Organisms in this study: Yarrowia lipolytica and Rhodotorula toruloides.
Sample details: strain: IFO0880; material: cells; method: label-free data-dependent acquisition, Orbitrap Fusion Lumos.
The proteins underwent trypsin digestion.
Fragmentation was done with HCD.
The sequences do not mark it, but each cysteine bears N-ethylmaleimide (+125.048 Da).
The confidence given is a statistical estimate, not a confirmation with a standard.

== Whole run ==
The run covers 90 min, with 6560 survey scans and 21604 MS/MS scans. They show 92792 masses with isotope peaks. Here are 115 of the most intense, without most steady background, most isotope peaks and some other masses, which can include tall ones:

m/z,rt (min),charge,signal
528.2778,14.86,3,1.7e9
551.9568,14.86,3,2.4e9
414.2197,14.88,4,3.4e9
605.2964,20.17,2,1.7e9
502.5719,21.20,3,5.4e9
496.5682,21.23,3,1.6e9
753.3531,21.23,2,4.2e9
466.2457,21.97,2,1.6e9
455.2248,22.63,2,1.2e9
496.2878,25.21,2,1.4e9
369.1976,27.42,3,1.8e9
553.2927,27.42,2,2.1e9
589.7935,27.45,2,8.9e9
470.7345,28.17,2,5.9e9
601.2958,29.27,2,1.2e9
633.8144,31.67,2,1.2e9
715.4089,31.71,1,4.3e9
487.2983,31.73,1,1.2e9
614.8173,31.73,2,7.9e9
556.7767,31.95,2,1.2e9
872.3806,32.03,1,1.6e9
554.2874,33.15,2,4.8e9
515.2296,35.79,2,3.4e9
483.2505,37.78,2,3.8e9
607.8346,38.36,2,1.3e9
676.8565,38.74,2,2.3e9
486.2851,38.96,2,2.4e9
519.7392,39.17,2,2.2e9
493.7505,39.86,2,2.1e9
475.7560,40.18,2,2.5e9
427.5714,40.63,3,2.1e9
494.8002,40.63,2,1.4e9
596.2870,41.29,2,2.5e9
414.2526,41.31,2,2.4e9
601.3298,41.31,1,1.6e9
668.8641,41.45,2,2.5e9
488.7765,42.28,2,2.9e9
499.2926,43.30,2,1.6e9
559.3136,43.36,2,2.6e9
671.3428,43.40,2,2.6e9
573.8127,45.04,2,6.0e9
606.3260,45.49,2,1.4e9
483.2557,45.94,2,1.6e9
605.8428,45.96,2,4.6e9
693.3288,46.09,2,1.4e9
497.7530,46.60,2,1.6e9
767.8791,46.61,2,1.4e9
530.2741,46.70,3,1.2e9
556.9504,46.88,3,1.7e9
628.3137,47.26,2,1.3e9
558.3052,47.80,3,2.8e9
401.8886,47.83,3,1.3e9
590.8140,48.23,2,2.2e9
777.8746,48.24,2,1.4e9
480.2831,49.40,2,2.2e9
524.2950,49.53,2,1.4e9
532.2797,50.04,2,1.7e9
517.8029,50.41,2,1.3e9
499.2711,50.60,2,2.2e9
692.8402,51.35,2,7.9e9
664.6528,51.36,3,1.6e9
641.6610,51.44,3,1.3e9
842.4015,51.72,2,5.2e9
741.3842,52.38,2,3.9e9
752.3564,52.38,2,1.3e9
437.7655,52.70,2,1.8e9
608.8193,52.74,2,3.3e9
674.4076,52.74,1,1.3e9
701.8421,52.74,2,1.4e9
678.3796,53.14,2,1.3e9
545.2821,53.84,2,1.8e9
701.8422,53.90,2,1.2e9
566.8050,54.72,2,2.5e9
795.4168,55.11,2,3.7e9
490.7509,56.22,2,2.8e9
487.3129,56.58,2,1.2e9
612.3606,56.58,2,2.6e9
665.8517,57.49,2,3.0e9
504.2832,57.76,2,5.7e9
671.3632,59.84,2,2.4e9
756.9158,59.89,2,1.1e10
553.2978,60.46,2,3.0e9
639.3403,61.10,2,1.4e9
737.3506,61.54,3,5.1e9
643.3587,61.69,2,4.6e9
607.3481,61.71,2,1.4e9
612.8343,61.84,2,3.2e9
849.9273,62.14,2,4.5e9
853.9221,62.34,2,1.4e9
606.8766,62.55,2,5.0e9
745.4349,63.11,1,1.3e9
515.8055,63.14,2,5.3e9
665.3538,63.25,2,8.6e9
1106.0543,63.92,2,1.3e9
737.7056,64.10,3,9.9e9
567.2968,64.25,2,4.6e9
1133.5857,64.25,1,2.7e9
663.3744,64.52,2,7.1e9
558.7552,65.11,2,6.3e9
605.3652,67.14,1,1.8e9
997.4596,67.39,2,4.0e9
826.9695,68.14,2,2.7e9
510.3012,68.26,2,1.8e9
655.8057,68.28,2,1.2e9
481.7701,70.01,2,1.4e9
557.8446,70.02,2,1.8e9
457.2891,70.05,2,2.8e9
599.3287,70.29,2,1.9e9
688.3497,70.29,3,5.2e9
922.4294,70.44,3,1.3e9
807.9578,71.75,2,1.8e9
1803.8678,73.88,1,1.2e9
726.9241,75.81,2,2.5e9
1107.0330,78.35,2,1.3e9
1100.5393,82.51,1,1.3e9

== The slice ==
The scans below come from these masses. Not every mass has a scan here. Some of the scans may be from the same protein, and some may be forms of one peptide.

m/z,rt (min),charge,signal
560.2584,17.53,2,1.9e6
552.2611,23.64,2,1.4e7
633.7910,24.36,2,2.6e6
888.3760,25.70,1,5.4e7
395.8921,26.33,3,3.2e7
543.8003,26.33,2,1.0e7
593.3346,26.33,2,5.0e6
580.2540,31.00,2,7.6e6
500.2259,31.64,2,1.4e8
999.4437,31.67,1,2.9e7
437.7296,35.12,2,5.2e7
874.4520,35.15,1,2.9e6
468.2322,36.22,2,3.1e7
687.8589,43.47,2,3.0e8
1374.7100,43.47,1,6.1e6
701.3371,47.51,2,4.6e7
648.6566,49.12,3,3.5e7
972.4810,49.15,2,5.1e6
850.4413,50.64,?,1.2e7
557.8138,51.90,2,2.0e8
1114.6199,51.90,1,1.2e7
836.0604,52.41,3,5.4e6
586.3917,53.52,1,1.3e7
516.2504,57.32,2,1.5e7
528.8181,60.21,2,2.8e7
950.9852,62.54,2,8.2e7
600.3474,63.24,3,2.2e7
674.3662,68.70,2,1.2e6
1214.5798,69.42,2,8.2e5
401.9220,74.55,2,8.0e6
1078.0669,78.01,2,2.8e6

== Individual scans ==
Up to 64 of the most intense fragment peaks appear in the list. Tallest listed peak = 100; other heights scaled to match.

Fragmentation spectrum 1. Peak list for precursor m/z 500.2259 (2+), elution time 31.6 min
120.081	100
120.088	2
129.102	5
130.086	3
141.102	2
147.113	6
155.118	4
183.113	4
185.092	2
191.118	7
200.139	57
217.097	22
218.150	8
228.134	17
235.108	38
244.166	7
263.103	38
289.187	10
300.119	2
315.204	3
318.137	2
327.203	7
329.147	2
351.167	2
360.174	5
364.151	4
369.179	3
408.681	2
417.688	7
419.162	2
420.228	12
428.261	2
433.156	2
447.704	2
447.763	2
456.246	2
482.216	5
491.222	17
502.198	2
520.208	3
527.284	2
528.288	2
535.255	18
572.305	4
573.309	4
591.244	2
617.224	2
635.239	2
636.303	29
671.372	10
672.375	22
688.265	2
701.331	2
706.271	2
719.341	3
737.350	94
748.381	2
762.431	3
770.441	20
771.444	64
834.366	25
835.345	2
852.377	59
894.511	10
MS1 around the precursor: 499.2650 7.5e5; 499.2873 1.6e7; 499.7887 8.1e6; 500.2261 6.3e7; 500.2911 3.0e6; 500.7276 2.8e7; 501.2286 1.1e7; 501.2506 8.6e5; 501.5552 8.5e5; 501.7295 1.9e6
Sequences that fit:
#1 FDTTDMAAK [99%]
Source protein: BY PROTMAP: gi|472583548|gb|EMS21181.1| RNA splicing factor Pad-1 [Rhodosporidium toruloides NP11] gi|647396909|emb|CDR39598.1| RHTO0S04e06898g1_1 [Rhodosporidium toruloides] (FGENESH: predicted gene_1.278, A0A0K3C6Z3)
Fragment ions:
| m/z | ion |
|---|---|
| 147.11 | y1 |
| 218.15 | y2 |
| 289.19 | y3 |
| 420.23 | y4 |
| 535.26 | y5 |
| 636.30 | y6 |
| 737.35 | y7 |
| 369.18 | y7^2 |
| 852.38 | y8 |
| 263.10 | b2 |
| 364.15 | b3 |
| 129.10 | y1-18 |
| 130.09 | y1-17 |
| 200.14 | y2-18 |
| 719.34 | y7-18 |
| 360.17 | y7-18^2 |
| 834.37 | y8-18 |
| 417.69 | y8-18^2 |
| 235.11 | a2 |
| 491.22 | p-18^2 |
| 419.16 | internal TDMA |
| 433.16 | internal DTTD |
| 120.08 | immonium F |

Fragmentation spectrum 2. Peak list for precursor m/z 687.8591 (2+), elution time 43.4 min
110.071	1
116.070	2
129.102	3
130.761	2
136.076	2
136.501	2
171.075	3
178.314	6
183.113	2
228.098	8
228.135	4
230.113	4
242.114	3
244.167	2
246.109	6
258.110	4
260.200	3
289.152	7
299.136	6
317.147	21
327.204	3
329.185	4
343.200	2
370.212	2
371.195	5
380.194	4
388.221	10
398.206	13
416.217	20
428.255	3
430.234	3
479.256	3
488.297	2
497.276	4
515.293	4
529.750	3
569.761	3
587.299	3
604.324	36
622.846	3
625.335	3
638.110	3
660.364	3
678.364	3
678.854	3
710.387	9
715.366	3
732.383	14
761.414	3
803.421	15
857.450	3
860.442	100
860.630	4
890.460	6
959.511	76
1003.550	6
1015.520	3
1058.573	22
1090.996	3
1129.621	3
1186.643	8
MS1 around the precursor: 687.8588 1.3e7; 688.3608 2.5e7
Sequences that fit:
#1 STGAVVGAQPFGGAR [99%]
Source protein: Multifunctional fusion protein (FGENESH: predicted gene_1.180, A0A0K3C438)
Fragment ions:
| m/z | ion |
|---|---|
| 604.32 | y6 |
| 732.38 | y7 |
| 803.42 | y8 |
| 860.44 | y9 |
| 959.51 | y10 |
| 1058.57 | y11 |
| 1129.62 | y12 |
| 1186.64 | y13 |
| 246.11 | b3 |
| 317.15 | b4 |
| 416.22 | b5 |
| 1015.52 | b11 |
| 587.30 | y6-17 |
| 171.08 | b2-18 |
| 228.10 | b3-18 |
| 299.14 | b4-18 |
| 398.21 | b5-18 |
| 497.28 | b6-18 |
| 625.34 | b8-18 |
| 289.15 | a4 |
| 388.22 | a5 |
| 678.85 | p-18^2 |
| 228.14 | internal GAV |
| 230.11 | internal TGA |
| 327.20 | internal GAVV |
| 329.19 | internal TGAV |

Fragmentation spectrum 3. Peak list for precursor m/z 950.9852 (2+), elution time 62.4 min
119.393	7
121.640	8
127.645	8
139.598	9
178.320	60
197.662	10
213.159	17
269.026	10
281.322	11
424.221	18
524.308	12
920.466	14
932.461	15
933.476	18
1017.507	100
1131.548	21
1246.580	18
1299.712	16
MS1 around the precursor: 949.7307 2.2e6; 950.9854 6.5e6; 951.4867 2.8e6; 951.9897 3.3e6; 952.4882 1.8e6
Sequences that fit:
#1 LVLESLDNPPDNAVYNK [90%]
Source protein: RHTO0S04e06128g1_1 (RHTO0S_04e06128g, A0A061APT5)
Fragment ions:
| m/z | ion |
|---|---|
| 424.22 | y3 |
| 1017.51 | y9 |
| 1131.55 | y10 |
| 1246.58 | y11 |
| 213.16 | b2 |
| 524.31 | b5-18 |

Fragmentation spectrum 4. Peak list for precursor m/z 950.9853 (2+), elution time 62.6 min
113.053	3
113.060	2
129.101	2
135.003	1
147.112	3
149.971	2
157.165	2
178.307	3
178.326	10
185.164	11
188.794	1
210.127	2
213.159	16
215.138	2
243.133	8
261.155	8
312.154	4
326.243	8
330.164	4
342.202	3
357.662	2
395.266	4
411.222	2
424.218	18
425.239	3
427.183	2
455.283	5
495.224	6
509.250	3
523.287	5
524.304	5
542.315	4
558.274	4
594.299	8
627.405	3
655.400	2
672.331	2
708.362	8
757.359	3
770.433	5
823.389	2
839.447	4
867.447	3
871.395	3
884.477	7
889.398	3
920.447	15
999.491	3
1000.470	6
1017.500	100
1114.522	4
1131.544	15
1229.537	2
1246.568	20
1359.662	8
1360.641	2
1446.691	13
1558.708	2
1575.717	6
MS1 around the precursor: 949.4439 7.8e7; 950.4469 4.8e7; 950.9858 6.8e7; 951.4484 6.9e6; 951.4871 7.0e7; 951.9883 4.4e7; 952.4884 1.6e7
Same precursor as scan 3 and at about the same time. Recurring here: scan 3's b2, y3, y9, y10 and y11.
Sequences that fit:
#1 LVLESLDNPPDNAVYNK [99%]
Source protein: RHTO0S04e06128g1_1 (RHTO0S_04e06128g, A0A061APT5)
Fragment ions:
| m/z | ion |
|---|---|
| 147.11 | y1 |
| 261.16 | y2 |
| 424.22 | y3 |
| 523.29 | y4 |
| 708.36 | y6 |
| 823.39 | y7 |
| 920.45 | y8 |
| 1017.50 | y9 |
| 509.25 | y9^2 |
| 1131.54 | y10 |
| 1246.57 | y11 |
| 1359.66 | y12 |
| 1446.69 | y13 |
| 1575.72 | y14 |
| 213.16 | b2 |
| 326.24 | b3 |
| 455.28 | b4 |
| 542.32 | b5 |
| 655.40 | b6 |
| 770.43 | b7 |
| 884.48 | b8 |
| 129.10 | y1-18 |
| 999.49 | y9-18 |
| 1000.47 | y9-17 |
| 1114.52 | y10-17 |
| 1229.54 | y11-17 |
| 1558.71 | y14-17 |
| 524.30 | b5-18 |
| 867.45 | b8-17 |
| 185.16 | a2 |
| 627.41 | a6 |
| 215.14 | internal LE-28 |
| 243.13 | internal LE |
| 312.15 | internal LES-18 |
| 330.16 | internal LES |
| 342.20 | internal VLE |

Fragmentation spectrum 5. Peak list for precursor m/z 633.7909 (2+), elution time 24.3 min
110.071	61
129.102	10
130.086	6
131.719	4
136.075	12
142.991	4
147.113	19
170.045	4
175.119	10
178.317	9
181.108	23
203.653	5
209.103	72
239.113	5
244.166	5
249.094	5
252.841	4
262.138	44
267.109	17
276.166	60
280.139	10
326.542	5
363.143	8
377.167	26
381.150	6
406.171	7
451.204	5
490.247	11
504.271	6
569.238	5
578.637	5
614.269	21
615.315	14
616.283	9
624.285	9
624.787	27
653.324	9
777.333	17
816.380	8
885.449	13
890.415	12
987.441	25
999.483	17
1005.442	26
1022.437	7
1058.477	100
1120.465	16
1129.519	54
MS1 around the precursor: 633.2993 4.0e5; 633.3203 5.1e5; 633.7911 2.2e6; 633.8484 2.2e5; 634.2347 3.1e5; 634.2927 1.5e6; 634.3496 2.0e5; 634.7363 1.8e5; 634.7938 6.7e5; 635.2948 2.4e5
Sequences that fit:
#1 HAAGNYYIN[Deamidated]DK [99%]
Source protein: Multifunctional fusion protein (FGENESH: predicted gene_1.180, A0A0K3C438)
Fragment ions:
| m/z | ion |
|---|---|
| 147.11 | y1 |
| 262.14 | y2 |
| 377.17 | y3 |
| 490.25 | y4 |
| 816.38 | y6 |
| 987.44 | y8 |
| 1058.48 | y9 |
| 1129.52 | y10 |
| 209.10 | b2 |
| 280.14 | b3 |
| 451.20 | b5 |
| 614.27 | b6 |
| 777.33 | b7 |
| 890.42 | b8 |
| 1005.44 | b9 |
| 1120.47 | b10 |
| 129.10 | y1-18 |
| 130.09 | y1-17 |
| 181.11 | a2 |
| 624.79 | p-18^2 |
| 406.17 | internal AGNY |
| 110.07 | immonium H |
| 136.08 | immonium Y |

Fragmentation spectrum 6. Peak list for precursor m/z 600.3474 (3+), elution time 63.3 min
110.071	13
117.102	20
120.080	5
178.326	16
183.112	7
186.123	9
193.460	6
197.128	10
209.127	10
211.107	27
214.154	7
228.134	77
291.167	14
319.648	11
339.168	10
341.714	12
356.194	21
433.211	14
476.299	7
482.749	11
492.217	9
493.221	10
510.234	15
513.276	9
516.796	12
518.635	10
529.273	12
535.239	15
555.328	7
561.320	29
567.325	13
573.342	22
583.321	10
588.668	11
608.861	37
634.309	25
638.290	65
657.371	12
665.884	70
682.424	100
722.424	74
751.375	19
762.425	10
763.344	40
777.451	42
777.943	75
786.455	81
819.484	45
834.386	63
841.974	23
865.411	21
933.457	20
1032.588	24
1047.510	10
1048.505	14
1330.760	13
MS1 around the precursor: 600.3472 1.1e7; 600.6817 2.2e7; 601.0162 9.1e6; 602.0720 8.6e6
Sequences that fit:
#1 VQQLNALNVHPSILPR [99%]
Source protein: methionyl-tRNA formyltransferase (FGENESH: predicted gene_18.116, A0A0K3CPP9)
Fragment ions:
| m/z | ion |
|---|---|
| 682.42 | y6 |
| 341.71 | y6^2 |
| 819.48 | y7 |
| 1032.59 | y9 |
| 516.80 | y9^2 |
| 573.34 | y10^2 |
| 608.86 | y11^2 |
| 1330.76 | y12 |
| 665.88 | y12^2 |
| 722.42 | y13^2 |
| 786.46 | y14^2 |
| 567.33 | y15^3 |
| 228.13 | b2 |
| 356.19 | b3 |
| 583.32 | b5 |
| 657.37 | y12-17^2 |
| 777.45 | y14-18^2 |
| 777.94 | y14-17^2 |
| 841.97 | y15-17^2 |
| 211.11 | b2-17 |
| 339.17 | b3-17 |
| 555.33 | a5 |
| 110.07 | immonium H |
Further peaks fit a co-eluting peptide: DHASVQINVAEVDESGK (3+), giving y3 291.17, y5 535.24, b6 638.29, b7 751.38, y7 763.34, y8 834.39, b8 865.41, y9 933.46

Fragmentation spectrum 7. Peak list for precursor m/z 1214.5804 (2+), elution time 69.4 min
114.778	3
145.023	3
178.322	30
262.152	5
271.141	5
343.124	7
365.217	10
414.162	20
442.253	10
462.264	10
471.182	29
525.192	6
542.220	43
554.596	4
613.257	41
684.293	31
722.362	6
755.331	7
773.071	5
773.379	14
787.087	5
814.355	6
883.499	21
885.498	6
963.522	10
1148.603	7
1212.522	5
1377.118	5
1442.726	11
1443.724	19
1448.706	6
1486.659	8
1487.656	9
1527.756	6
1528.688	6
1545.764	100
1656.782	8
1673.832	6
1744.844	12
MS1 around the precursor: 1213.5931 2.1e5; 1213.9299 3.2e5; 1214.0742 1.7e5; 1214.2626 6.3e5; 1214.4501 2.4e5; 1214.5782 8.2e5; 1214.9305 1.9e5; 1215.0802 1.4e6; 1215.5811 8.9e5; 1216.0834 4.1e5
Sequences that fit:
#1 [Acetyl]-ADNAGAAAAQPGQDNAGGGGAFSGIIK [90%]
Source protein: a variant or close relative of Cleft lip and palate associated transmembrane protein (FGENESH: predicted gene_12.90, A0A0K3CK40)
Fragment ions:
| m/z | ion |
|---|---|
| 963.52 | y11 |
| 1148.60 | y13 |
| 1448.71 | y16 |
| 1545.76 | y17 |
| 773.38 | y17^2 |
| 1673.83 | y18 |
| 1744.84 | y19 |
| 343.12 | b3 |
| 414.16 | b4 |
| 471.18 | b5 |
| 542.22 | b6 |
| 613.26 | b7 |
| 684.29 | b8 |
| 755.33 | b9 |
| 1527.76 | y17-18 |
| 1656.78 | y18-17 |
| 525.19 | b6-17 |
| 271.14 | internal AAQ |

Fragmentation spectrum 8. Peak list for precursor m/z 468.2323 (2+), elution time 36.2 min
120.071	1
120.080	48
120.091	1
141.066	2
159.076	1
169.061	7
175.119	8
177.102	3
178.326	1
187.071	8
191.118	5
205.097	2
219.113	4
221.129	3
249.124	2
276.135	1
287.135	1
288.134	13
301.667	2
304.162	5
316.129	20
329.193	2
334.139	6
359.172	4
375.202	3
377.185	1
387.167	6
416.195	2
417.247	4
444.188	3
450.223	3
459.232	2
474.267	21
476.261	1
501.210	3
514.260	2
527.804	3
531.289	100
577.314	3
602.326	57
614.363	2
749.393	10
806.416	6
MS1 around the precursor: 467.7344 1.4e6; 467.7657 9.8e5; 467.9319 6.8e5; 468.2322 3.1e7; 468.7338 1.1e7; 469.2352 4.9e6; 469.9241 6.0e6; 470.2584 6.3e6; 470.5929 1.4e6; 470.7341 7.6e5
Sequences that fit:
#1 EGFAGGLER [99%]
Source protein: Nucleotide-diphospho-sugar transferase domain-containing protein (AAT19DRAFT_10902, A0A2S9ZYA6)
Fragment ions:
| m/z | ion |
|---|---|
| 175.12 | y1 |
| 304.16 | y2 |
| 417.25 | y3 |
| 474.27 | y4 |
| 531.29 | y5 |
| 602.33 | y6 |
| 301.67 | y6^2 |
| 749.39 | y7 |
| 375.20 | y7^2 |
| 806.42 | y8 |
| 187.07 | b2 |
| 334.14 | b3 |
| 287.14 | y2-17 |
| 514.26 | y5-17 |
| 169.06 | b2-18 |
| 316.13 | b3-18 |
| 387.17 | b4-18 |
| 444.19 | b5-18 |
| 501.21 | b6-18 |
| 159.08 | a2 |
| 459.23 | p-18^2 |
| 177.10 | internal GF-28 |
| 191.12 | internal FA-28 |
| 205.10 | internal GF |
| 219.11 | internal FA |
| 276.14 | internal GFA |
| 120.08 | immonium F |

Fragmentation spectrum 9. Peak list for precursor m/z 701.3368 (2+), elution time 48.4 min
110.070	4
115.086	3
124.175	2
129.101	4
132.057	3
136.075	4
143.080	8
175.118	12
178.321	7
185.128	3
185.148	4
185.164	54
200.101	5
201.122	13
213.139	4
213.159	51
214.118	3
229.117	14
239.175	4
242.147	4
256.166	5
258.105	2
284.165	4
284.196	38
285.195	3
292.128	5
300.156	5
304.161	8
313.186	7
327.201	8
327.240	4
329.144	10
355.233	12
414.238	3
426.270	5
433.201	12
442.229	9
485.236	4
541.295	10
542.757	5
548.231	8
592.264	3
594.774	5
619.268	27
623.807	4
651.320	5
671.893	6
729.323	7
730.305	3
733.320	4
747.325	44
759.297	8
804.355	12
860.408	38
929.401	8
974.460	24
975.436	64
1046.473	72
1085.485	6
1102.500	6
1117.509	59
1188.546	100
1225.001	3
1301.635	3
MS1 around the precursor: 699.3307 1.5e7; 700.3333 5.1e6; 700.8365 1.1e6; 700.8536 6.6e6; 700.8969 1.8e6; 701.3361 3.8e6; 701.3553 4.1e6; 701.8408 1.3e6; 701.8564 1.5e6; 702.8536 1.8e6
Sequences that fit: no peptide assigned
Some peaks fit a peptide that may have been co-isolated: VLAAADIQADEER (2+), giving y1 175.12, b2 213.16, b3 284.20, y2 304.16, b4 355.23, b5 426.27, y3 433.20, b6 541.30, y4 548.23, y5 619.27, y6 747.33, y7 860.41, y8 975.44, y9 1046.47, y10 1117.51, y11 1188.55, y12 1301.64

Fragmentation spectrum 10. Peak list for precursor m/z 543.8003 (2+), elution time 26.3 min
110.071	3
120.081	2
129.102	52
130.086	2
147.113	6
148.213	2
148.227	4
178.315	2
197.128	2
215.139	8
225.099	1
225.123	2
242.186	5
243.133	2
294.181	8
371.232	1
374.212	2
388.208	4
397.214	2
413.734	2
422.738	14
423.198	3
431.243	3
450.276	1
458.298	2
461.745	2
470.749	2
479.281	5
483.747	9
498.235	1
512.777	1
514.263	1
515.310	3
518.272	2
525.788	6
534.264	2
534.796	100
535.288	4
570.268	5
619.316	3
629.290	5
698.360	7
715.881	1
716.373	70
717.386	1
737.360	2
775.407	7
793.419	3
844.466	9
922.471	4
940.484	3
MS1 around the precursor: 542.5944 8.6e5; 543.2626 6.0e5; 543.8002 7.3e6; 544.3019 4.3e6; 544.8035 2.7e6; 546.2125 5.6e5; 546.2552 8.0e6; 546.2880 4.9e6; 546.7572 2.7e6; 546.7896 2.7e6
Sequences that fit:
#1 ELKPTSHFK [99%]
Source protein: Cleft lip and palate associated transmembrane protein (FGENESH: predicted gene_12.90, A0A0K3CK40)
Fragment ions:
| m/z | ion |
|---|---|
| 147.11 | y1 |
| 294.18 | y2 |
| 431.24 | y3 |
| 518.27 | y4 |
| 619.32 | y5 |
| 716.37 | y6 |
| 844.47 | y7 |
| 422.74 | y7^2 |
| 479.28 | y8^2 |
| 243.13 | b2 |
| 371.23 | b3 |
| 793.42 | b7 |
| 397.21 | b7^2 |
| 940.48 | b8 |
| 470.75 | b8^2 |
| 129.10 | y1-18 |
| 130.09 | y1-17 |
| 698.36 | y6-18 |
| 413.73 | y7-18^2 |
| 225.12 | b2-18 |
| 450.28 | b4-18 |
| 775.41 | b7-18 |
| 388.21 | b7-18^2 |
| 922.47 | b8-18 |
| 461.75 | b8-18^2 |
| 215.14 | a2 |
| 534.80 | p-18^2 |
| 535.29 | p-17^2 |
| 225.10 | internal SH |
| 242.19 | internal LK |
| 423.20 | internal PTSH |
| 570.27 | internal PTSHF |
| 110.07 | immonium H |
| 120.08 | immonium F |

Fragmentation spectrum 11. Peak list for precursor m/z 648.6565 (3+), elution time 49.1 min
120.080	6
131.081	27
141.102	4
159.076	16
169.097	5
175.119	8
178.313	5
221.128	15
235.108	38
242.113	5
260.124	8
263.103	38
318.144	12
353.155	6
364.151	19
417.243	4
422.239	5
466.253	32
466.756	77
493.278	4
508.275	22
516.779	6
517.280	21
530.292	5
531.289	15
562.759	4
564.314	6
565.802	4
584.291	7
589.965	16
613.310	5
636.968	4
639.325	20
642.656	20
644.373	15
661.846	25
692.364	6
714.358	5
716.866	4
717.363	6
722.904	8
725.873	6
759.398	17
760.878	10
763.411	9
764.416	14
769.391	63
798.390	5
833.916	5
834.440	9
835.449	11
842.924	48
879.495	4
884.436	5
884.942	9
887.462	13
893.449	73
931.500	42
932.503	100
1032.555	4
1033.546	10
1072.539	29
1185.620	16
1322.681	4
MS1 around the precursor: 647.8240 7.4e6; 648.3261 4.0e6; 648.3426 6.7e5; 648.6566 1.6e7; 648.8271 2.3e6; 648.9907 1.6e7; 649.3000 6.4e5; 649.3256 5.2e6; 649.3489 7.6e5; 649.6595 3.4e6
Sequences that fit:
#1 SATFSQHLGQQDLNLER [99%]
Source protein: BY PROTMAP: gi|472583548|gb|EMS21181.1| RNA splicing factor Pad-1 [Rhodosporidium toruloides NP11] gi|647396909|emb|CDR39598.1| RHTO0S04e06898g1_1 [Rhodosporidium toruloides] (FGENESH: predicted gene_1.278, A0A0K3C6Z3)
Fragment ions:
| m/z | ion |
|---|---|
| 175.12 | y1 |
| 417.24 | y3 |
| 531.29 | y4 |
| 644.37 | y5 |
| 759.40 | y6 |
| 887.46 | y7 |
| 1072.54 | y9 |
| 1185.62 | y10 |
| 1322.68 | y11 |
| 661.85 | y11^2 |
| 725.87 | y12^2 |
| 769.39 | y13^2 |
| 842.92 | y14^2 |
| 893.45 | y15^2 |
| 159.08 | b2 |
| 260.12 | b3 |
| 716.87 | y12-18^2 |
| 717.36 | y12-17^2 |
| 760.88 | y13-17^2 |
| 833.92 | y14-18^2 |
| 884.44 | y15-18^2 |
| 884.94 | y15-17^2 |
| 242.11 | b3-18 |
| 131.08 | a2 |
| 642.66 | p-18^3 |
| 235.11 | internal FS |
| 353.16 | internal SQH |
| 120.08 | immonium F |

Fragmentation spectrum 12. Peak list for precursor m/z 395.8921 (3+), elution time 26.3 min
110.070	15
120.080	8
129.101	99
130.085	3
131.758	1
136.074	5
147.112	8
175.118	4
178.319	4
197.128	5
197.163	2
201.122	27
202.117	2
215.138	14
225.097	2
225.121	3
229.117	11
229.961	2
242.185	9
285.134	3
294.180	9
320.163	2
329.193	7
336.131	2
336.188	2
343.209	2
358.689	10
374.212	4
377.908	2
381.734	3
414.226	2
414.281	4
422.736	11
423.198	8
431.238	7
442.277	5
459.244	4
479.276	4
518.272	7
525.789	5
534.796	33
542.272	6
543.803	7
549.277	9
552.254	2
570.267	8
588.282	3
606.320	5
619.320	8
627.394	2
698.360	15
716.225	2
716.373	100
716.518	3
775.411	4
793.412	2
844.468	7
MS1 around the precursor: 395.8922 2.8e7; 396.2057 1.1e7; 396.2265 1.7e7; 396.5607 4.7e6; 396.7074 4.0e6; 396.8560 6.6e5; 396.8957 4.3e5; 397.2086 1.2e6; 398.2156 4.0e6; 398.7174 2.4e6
Against scan 10, the neutral mass is about 99.07 Da heavier. The two peak together, so the shorter may have broken off the longer in the ion source. The peaks in common include scan 10's y2, y3, y4, y5, y6, y7, y7^2 and y8^2.
Sequences that fit:
#1 VELKPTSHFK [99%]
Source protein: Cleft lip and palate associated transmembrane protein (FGENESH: predicted gene_12.90, A0A0K3CK40)
Fragment ions:
| m/z | ion |
|---|---|
| 147.11 | y1 |
| 294.18 | y2 |
| 431.24 | y3 |
| 518.27 | y4 |
| 619.32 | y5 |
| 716.37 | y6 |
| 358.69 | y6^2 |
| 844.47 | y7 |
| 422.74 | y7^2 |
| 479.28 | y8^2 |
| 543.80 | y9^2 |
| 229.12 | b2 |
| 129.10 | y1-18 |
| 130.09 | y1-17 |
| 698.36 | y6-18 |
| 414.23 | y7-17^2 |
| 534.80 | y9-18^2 |
| 201.12 | a2 |
| 225.10 | internal SH |
| 242.19 | internal LK |
| 285.13 | internal HF |
| 423.20 | internal PTSH |
| 570.27 | internal PTSHF |
| 110.07 | immonium H |
| 120.08 | immonium F |

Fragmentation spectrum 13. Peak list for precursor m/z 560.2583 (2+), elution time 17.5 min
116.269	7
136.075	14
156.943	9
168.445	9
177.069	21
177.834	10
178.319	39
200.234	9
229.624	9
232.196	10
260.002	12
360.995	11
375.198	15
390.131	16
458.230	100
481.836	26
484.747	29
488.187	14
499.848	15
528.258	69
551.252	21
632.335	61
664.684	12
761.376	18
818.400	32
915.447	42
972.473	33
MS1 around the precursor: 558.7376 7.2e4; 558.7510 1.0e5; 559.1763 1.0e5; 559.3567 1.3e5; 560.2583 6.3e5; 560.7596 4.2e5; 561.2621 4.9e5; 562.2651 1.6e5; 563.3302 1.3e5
Sequences that fit:
#1 M[Oxidation]GPGEGTVAER [99%]
Source protein: Nucleotide-diphospho-sugar transferase domain-containing protein (AAT19DRAFT_10902, A0A2S9ZYA6)
Fragment ions:
| m/z | ion |
|---|---|
| 375.20 | y3 |
| 632.34 | y6 |
| 761.38 | y7 |
| 818.40 | y8 |
| 915.45 | y9 |
| 458.23 | y9^2 |
| 972.47 | y10 |
| 177.07 | a2 |
| 528.26 | p-64^2 |
| 551.25 | p-18^2 |

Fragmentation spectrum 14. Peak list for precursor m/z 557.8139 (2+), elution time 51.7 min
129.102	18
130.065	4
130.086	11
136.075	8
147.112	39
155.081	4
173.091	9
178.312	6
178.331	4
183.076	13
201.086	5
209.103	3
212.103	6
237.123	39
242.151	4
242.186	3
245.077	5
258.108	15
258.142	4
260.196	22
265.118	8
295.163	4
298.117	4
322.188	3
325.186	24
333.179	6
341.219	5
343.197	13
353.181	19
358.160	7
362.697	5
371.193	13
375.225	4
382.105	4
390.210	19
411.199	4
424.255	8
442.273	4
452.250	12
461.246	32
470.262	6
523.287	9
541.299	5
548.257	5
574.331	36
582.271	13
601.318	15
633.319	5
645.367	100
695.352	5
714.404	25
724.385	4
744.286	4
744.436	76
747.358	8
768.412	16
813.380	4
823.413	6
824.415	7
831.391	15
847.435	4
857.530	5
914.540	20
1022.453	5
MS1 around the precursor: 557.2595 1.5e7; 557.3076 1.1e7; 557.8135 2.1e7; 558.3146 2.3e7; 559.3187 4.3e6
Sequences that fit:
#1 EAGLVALAGSAR [99%]
Source protein: Phenazine biosynthesis PhzC/PhzF family protein (FGENESH: predicted gene_5.157, A0A0K3CHR1)
Fragment ions:
| m/z | ion |
|---|---|
| 390.21 | y4 |
| 461.25 | y5 |
| 574.33 | y6 |
| 645.37 | y7 |
| 744.44 | y8 |
| 914.54 | y10 |
| 201.09 | b2 |
| 258.11 | b3 |
| 371.19 | b4 |
| 470.26 | b5 |
| 541.30 | b6 |
| 183.08 | b2-18 |
| 353.18 | b4-18 |
| 452.25 | b5-18 |
| 523.29 | b6-18 |
| 173.09 | a2 |
| 343.20 | a4 |
| 242.15 | internal AGL |
| 341.22 | internal AGLV |

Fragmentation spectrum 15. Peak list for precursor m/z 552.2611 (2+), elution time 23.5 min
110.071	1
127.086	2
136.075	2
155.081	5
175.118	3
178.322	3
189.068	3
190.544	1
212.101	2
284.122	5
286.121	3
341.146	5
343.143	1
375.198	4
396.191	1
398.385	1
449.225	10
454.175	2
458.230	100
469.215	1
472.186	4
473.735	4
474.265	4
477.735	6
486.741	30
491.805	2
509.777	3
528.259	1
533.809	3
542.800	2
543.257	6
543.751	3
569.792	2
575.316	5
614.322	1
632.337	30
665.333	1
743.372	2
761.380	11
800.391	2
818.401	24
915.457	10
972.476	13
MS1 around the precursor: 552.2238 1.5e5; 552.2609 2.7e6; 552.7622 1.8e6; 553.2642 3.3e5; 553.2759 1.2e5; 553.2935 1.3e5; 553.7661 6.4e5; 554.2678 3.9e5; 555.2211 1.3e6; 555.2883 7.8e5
Compared with scan 13, the neutral mass is about 15.99 Da lighter. Recurring here: scan 13's y3, y6, y7, y8, y9, y9^2 and y10.
Sequences that fit:
#1 MGPGEGTVAER [99%]
Source protein: Nucleotide-diphospho-sugar transferase domain-containing protein (AAT19DRAFT_10902, A0A2S9ZYA6)
Fragment ions:
| m/z | ion |
|---|---|
| 175.12 | y1 |
| 375.20 | y3 |
| 474.27 | y4 |
| 575.32 | y5 |
| 632.34 | y6 |
| 761.38 | y7 |
| 818.40 | y8 |
| 915.46 | y9 |
| 458.23 | y9^2 |
| 972.48 | y10 |
| 486.74 | y10^2 |
| 189.07 | b2 |
| 286.12 | b3 |
| 343.14 | b4 |
| 472.19 | b5 |
| 614.32 | y6-18 |
| 743.37 | y7-18 |
| 800.39 | y8-18 |
| 449.23 | y9-18^2 |
| 477.74 | y10-18^2 |
| 454.18 | b5-18 |
| 543.26 | p-18^2 |
| 543.75 | p-17^2 |
| 127.09 | internal GP-28 |
| 155.08 | internal GP |
| 212.10 | internal GPG |
| 284.12 | internal PGE |
| 341.15 | internal GPGE |

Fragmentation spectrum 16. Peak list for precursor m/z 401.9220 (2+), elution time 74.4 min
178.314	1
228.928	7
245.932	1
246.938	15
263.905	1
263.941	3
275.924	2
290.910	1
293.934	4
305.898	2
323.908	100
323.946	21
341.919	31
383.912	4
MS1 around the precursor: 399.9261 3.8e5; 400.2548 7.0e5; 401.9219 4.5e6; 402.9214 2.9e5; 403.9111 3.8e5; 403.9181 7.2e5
Sequences that fit: no reliable match

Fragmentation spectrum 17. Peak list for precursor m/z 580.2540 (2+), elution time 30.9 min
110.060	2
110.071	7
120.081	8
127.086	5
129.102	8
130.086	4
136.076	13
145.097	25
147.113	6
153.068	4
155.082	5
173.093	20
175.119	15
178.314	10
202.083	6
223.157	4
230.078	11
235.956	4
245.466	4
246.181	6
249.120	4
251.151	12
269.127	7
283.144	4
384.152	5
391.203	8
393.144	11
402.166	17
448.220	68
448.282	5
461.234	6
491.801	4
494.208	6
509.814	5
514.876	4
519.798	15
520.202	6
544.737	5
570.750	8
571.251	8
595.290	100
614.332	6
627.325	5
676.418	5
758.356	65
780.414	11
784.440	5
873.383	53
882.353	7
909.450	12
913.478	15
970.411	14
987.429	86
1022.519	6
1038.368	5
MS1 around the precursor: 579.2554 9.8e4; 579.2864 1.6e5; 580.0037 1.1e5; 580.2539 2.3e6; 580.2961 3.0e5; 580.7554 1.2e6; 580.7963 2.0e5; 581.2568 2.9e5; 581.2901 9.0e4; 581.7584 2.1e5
Sequences that fit:
#1 ATNDYFGSER [99%]
Source protein: histone deacetylase (FGENESH: predicted gene_12.13, A0A0K3CMS6)
Fragment ions:
| m/z | ion |
|---|---|
| 175.12 | y1 |
| 391.20 | y3 |
| 448.22 | y4 |
| 595.29 | y5 |
| 758.36 | y6 |
| 873.38 | y7 |
| 987.43 | y8 |
| 494.21 | y8^2 |
| 544.74 | y9^2 |
| 173.09 | b2 |
| 402.17 | b4 |
| 970.41 | y8-17 |
| 155.08 | b2-18 |
| 269.13 | b3-18 |
| 384.15 | b4-18 |
| 145.10 | a2 |
| 571.25 | p-18^2 |
| 202.08 | internal ND-28 |
| 230.08 | internal ND |
| 393.14 | internal NDY |
| 120.08 | immonium F |
| 136.08 | immonium Y |

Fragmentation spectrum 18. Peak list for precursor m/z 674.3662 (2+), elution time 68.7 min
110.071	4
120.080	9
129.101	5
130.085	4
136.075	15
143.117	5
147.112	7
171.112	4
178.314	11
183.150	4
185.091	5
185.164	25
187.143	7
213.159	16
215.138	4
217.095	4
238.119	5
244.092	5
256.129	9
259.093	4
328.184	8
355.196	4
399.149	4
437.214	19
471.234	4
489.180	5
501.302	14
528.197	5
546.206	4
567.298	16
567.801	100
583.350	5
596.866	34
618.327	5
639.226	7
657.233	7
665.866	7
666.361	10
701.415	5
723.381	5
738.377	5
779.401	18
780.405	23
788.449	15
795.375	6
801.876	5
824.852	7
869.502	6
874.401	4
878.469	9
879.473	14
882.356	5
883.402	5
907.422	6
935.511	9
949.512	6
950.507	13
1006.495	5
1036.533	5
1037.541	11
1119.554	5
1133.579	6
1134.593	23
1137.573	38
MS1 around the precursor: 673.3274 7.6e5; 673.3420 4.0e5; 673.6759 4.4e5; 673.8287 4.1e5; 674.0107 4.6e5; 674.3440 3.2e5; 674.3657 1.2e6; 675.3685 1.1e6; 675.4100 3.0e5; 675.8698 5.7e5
Sequences that fit:
#1 LTPSAVGEAIFSR [90%]
Source protein: Phenazine biosynthesis PhzC/PhzF family protein (FGENESH: predicted gene_5.157, A0A0K3CHR1)
Fragment ions:
| m/z | ion |
|---|---|
| 779.40 | y7 |
| 878.47 | y8 |
| 949.51 | y9 |
| 1036.53 | y10 |
| 1133.58 | y11 |
| 567.30 | y11^2 |
| 215.14 | b2 |
| 187.14 | a2 |
| 120.08 | immonium F |

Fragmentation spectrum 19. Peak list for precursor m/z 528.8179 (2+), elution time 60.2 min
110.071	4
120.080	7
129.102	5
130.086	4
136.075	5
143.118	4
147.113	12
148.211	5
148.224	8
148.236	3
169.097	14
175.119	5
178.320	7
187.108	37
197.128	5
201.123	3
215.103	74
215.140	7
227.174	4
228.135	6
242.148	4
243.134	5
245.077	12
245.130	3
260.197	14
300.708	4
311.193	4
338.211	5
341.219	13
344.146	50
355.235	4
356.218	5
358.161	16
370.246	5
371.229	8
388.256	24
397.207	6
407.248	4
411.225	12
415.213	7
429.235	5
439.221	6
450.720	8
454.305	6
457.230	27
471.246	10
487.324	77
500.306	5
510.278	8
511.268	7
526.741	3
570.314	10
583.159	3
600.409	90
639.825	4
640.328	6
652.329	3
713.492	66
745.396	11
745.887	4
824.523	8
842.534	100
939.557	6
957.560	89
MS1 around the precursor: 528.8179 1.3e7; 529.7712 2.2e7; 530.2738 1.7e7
Sequences that fit:
#1 VDELIVQIK [99%]
Source protein: BY PROTMAP: gi|472582360|gb|EMS20052.1| syntaxin 16 [Rhodosporidium toruloides NP11] gi|647400264|emb|CDR45574.1| RHTO0S11e02124g1_1 [Rhodosporidium toruloides] (FGENESH: predicted gene_3.76, A0A0K3C7S0)
Fragment ions:
| m/z | ion |
|---|---|
| 147.11 | y1 |
| 260.20 | y2 |
| 388.26 | y3 |
| 487.32 | y4 |
| 600.41 | y5 |
| 300.71 | y5^2 |
| 713.49 | y6 |
| 842.53 | y7 |
| 957.56 | y8 |
| 215.10 | b2 |
| 344.15 | b3 |
| 457.23 | b4 |
| 570.31 | b5 |
| 129.10 | y1-18 |
| 130.09 | y1-17 |
| 370.25 | y3-18 |
| 371.23 | y3-17 |
| 824.52 | y7-18 |
| 939.56 | y8-18 |
| 439.22 | b4-18 |
| 187.11 | a2 |
| 429.24 | a4 |
| 215.14 | internal EL-28 |
| 227.17 | internal LI |
| 228.14 | internal VQ |
| 242.15 | internal QI |
| 243.13 | internal EL |
| 245.08 | internal DE |
| 341.22 | internal IVQ |
| 356.22 | internal ELI |
| 358.16 | internal DEL |
| 454.31 | internal LIVQ |
| 471.25 | internal DELI |

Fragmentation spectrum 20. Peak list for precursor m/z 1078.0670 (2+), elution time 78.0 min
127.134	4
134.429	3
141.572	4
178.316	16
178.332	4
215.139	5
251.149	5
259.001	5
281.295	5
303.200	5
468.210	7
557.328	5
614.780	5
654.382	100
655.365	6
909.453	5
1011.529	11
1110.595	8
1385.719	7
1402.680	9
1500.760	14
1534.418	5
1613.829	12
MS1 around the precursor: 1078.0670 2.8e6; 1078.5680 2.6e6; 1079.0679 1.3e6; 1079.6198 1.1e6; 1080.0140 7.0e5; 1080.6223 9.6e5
Sequences that fit:
#1 TLAQQLDFQVEEVPPAELK [99%]
Source protein: methionyl-tRNA formyltransferase (FGENESH: predicted gene_18.116, A0A0K3CPP9)
Fragment ions:
| m/z | ion |
|---|---|
| 557.33 | y5 |
| 654.38 | y6 |
| 1011.53 | y9 |
| 1110.60 | y10 |
| 1385.72 | y12 |
| 1500.76 | y13 |
| 1613.83 | y14 |
| 215.14 | b2 |
| 655.37 | b6 |
| 1402.68 | b12 |

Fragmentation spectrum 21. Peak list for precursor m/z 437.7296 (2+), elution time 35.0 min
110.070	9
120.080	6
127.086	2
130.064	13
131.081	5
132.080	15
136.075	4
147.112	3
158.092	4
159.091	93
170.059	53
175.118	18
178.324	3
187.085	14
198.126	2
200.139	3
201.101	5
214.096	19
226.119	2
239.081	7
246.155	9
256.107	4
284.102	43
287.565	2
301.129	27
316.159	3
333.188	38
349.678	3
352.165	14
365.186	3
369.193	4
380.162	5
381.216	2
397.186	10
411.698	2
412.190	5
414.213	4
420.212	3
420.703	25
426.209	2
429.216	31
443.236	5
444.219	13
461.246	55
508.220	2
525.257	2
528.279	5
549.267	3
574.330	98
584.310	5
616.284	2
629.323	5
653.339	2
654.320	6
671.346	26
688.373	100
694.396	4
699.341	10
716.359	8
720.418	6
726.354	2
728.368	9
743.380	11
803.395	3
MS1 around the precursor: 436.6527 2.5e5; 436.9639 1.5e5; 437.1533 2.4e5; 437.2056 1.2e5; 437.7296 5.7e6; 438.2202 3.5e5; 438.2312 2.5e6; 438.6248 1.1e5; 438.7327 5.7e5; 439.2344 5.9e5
Sequences that fit:
#1 WNLQSAR [99%]
Source protein: methionyl-tRNA formyltransferase (FGENESH: predicted gene_18.116, A0A0K3CPP9)
Fragment ions:
| m/z | ion |
|---|---|
| 175.12 | y1 |
| 246.16 | y2 |
| 333.19 | y3 |
| 461.25 | y4 |
| 574.33 | y5 |
| 688.37 | y6 |
| 301.13 | b2 |
| 414.21 | b3 |
| 158.09 | y1-17 |
| 316.16 | y3-17 |
| 443.24 | y4-18 |
| 444.22 | y4-17 |
| 671.35 | y6-17 |
| 284.10 | b2-17 |
| 397.19 | b3-17 |
| 429.22 | p-17^2 |
| 159.09 | immonium W |

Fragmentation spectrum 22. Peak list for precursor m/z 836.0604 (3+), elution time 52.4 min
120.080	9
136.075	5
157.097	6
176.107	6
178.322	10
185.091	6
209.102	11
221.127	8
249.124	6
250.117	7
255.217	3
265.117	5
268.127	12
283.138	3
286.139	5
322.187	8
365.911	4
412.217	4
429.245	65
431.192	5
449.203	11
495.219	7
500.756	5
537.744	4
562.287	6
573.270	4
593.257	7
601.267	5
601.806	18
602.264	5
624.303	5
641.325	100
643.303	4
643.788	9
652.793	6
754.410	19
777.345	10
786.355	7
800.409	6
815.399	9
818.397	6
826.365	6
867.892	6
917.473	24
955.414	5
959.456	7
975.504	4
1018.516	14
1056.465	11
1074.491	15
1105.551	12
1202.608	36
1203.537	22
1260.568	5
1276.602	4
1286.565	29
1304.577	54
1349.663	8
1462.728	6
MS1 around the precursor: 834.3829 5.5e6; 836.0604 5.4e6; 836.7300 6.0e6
Sequences that fit:
#1 NTEMLHYNMVAPSAVEKSAEER [60%]
#2 none of these [40%]
Source protein: Transmembrane protein 135 N-terminal domain-containing protein (B0I71DRAFT_135110, A0A1D8NL59, Yarrowia lipolytica), if the peptide is right
Fragment ions:
| m/z | ion |
|---|---|
| 1018.52 | y9 |
| 1105.55 | y10 |
| 1202.61 | y11 |
| 601.81 | y11^2 |
| 959.46 | y17^2 |
| 1304.58 | b11 |
| 652.79 | b11^2 |
| 573.27 | y5-18 |
| 500.76 | y9-18^2 |
| 1286.57 | b11-18 |
| 643.79 | b11-18^2 |
| 136.08 | immonium Y |

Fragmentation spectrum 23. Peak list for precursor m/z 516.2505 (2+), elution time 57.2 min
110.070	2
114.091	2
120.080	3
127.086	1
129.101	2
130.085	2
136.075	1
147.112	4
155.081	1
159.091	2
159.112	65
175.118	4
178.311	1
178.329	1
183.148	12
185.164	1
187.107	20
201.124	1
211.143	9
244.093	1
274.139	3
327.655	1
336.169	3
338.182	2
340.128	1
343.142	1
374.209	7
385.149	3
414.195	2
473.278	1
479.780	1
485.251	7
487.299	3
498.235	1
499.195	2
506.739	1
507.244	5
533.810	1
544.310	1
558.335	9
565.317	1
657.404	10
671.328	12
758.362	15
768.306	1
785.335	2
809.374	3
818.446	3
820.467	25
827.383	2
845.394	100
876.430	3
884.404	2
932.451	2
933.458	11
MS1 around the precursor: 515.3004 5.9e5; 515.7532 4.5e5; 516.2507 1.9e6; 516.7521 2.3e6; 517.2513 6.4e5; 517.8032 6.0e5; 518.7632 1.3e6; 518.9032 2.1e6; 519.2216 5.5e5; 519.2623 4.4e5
Sequences that fit:
#1 SVSSWFYR [99%]
Source protein: Nucleotide-diphospho-sugar transferase domain-containing protein (AAT19DRAFT_10902, A0A2S9ZYA6)
Fragment ions:
| m/z | ion |
|---|---|
| 175.12 | y1 |
| 338.18 | y2 |
| 485.25 | y3 |
| 671.33 | y4 |
| 336.17 | y4^2 |
| 758.36 | y5 |
| 845.39 | y6 |
| 187.11 | b2 |
| 274.14 | b3 |
| 327.66 | y4-17^2 |
| 827.38 | y6-18 |
| 414.20 | y6-18^2 |
| 159.11 | a2 |
| 507.24 | p-18^2 |
| 120.08 | immonium F |
| 136.08 | immonium Y |
| 159.09 | immonium W |

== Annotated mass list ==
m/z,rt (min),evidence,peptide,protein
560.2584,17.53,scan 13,M[Oxidation]GPGEGTVAER,Nucleotide-diphospho-sugar transferase domain-containing protein (A0A2S9ZYA6)
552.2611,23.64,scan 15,MGPGEGTVAER,Nucleotide-diphospho-sugar transferase domain-containing protein (A0A2S9ZYA6)
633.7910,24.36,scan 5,HAAGNYYIN[Deamidated]DK,Multifunctional fusion protein (A0A0K3C438)
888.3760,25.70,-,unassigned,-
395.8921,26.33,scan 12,VELKPTSHFK,Cleft lip and palate associated transmembrane protein (A0A0K3CK40)
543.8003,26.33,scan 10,ELKPTSHFK,Cleft lip and palate associated transmembrane protein (A0A0K3CK40)
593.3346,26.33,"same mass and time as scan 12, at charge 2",VELKPTSHFK,Cleft lip and palate associated transmembrane protein (A0A0K3CK40)
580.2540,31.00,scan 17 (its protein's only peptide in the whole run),ATNDYFGSER,histone deacetylase (A0A0K3CMS6) (rests on one peptide)
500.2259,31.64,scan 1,FDTTDMAAK,BY PROTMAP: gi|472583548|gb|EMS21181.1| RNA splicing factor Pad-1 [Rhodosporidium toruloides NP11] gi|647396909|emb|CDR39598.1| RHTO0S04e06898g1_1 [Rhodosporidium toruloides] (A0A0K3C6Z3)
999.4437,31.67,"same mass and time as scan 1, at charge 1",FDTTDMAAK,BY PROTMAP: gi|472583548|gb|EMS21181.1| RNA splicing factor Pad-1 [Rhodosporidium toruloides NP11] gi|647396909|emb|CDR39598.1| RHTO0S04e06898g1_1 [Rhodosporidium toruloides] (A0A0K3C6Z3)
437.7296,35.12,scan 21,WNLQSAR,methionyl-tRNA formyltransferase (A0A0K3CPP9)
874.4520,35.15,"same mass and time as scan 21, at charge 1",WNLQSAR,methionyl-tRNA formyltransferase (A0A0K3CPP9)
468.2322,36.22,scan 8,EGFAGGLER,Nucleotide-diphospho-sugar transferase domain-containing protein (A0A2S9ZYA6)
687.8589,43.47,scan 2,STGAVVGAQPFGGAR,Multifunctional fusion protein (A0A0K3C438)
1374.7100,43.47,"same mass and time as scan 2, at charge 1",STGAVVGAQPFGGAR,Multifunctional fusion protein (A0A0K3C438)
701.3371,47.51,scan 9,unassigned,-
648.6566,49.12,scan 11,SATFSQHLGQQDLNLER,BY PROTMAP: gi|472583548|gb|EMS21181.1| RNA splicing factor Pad-1 [Rhodosporidium toruloides NP11] gi|647396909|emb|CDR39598.1| RHTO0S04e06898g1_1 [Rhodosporidium toruloides] (A0A0K3C6Z3)
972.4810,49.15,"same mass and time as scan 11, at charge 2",SATFSQHLGQQDLNLER,BY PROTMAP: gi|472583548|gb|EMS21181.1| RNA splicing factor Pad-1 [Rhodosporidium toruloides NP11] gi|647396909|emb|CDR39598.1| RHTO0S04e06898g1_1 [Rhodosporidium toruloides] (A0A0K3C6Z3)
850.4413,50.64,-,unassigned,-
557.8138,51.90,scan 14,EAGLVALAGSAR,Phenazine biosynthesis PhzC/PhzF family protein (A0A0K3CHR1)
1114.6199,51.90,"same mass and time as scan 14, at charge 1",EAGLVALAGSAR,Phenazine biosynthesis PhzC/PhzF family protein (A0A0K3CHR1)
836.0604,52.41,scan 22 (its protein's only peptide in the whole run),NTEMLHYNMVAPSAVEKSAEER (uncertain),"Transmembrane protein 135 N-terminal domain-containing protein (A0A1D8NL59), if the peptide is right (rests on one peptide)"
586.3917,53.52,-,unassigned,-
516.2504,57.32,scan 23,SVSSWFYR,Nucleotide-diphospho-sugar transferase domain-containing protein (A0A2S9ZYA6)
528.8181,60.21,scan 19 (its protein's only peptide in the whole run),VDELIVQIK,BY PROTMAP: gi|472582360|gb|EMS20052.1| syntaxin 16 [Rhodosporidium toruloides NP11] gi|647400264|emb|CDR45574.1| RHTO0S11e02124g1_1 [Rhodosporidium toruloides] (A0A0K3C7S0) (rests on one peptide)
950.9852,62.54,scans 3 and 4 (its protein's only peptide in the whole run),LVLESLDNPPDNAVYNK,RHTO0S04e06128g1_1 (A0A061APT5) (rests on one peptide)
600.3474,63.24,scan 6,VQQLNALNVHPSILPR,methionyl-tRNA formyltransferase (A0A0K3CPP9)
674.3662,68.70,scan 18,LTPSAVGEAIFSR,Phenazine biosynthesis PhzC/PhzF family protein (A0A0K3CHR1)
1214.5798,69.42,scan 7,[Acetyl]-ADNAGAAAAQPGQDNAGGGGAFSGIIK,a variant or close relative of Cleft lip and palate associated transmembrane protein (A0A0K3CK40)
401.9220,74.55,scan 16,unassigned,-
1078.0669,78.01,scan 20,TLAQQLDFQVEEVPPAELK,methionyl-tRNA formyltransferase (A0A0K3CPP9)

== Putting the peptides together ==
- Scans 1 and 11: 2 peptides of BY PROTMAP: gi|472583548|gb|EMS21181.1| RNA splicing factor Pad-1 [Rhodosporidium toruloides NP11] gi|647396909|emb|CDR39598.1| RHTO0S04e06898g1_1 [Rhodosporidium toruloides] (FGENESH: predicted gene_1.278, A0A0K3C6Z3). These scans cover residues 352-368 and 468-476 of its 506 residues.
- Scans 2 and 5: 2 peptides of Multifunctional fusion protein (FGENESH: predicted gene_1.180, A0A0K3C438). These scans cover residues 489-514 of its 555 residues.
- Scans 6, 20 and 21: 3 peptides of methionyl-tRNA formyltransferase (FGENESH: predicted gene_18.116, A0A0K3CPP9). These scans cover residues 101-119, 159-174 and 285-291 of its 449 residues.
- Scans 7, 10 and 12: 3 peptides of Cleft lip and palate associated transmembrane protein (FGENESH: predicted gene_12.90, A0A0K3CK40) or of its close relatives.
- Scans 8, 13, 15 and 23: 3 peptides of Nucleotide-diphospho-sugar transferase domain-containing protein (AAT19DRAFT_10902, A0A2S9ZYA6). These scans cover residues 84-94, 151-158 and 323-331 of its 870 residues.
- Scans 14 and 18: 2 peptides of Phenazine biosynthesis PhzC/PhzF family protein (FGENESH: predicted gene_5.157, A0A0K3CHR1). These scans cover residues 268-280 and 346-357 of its 419 residues.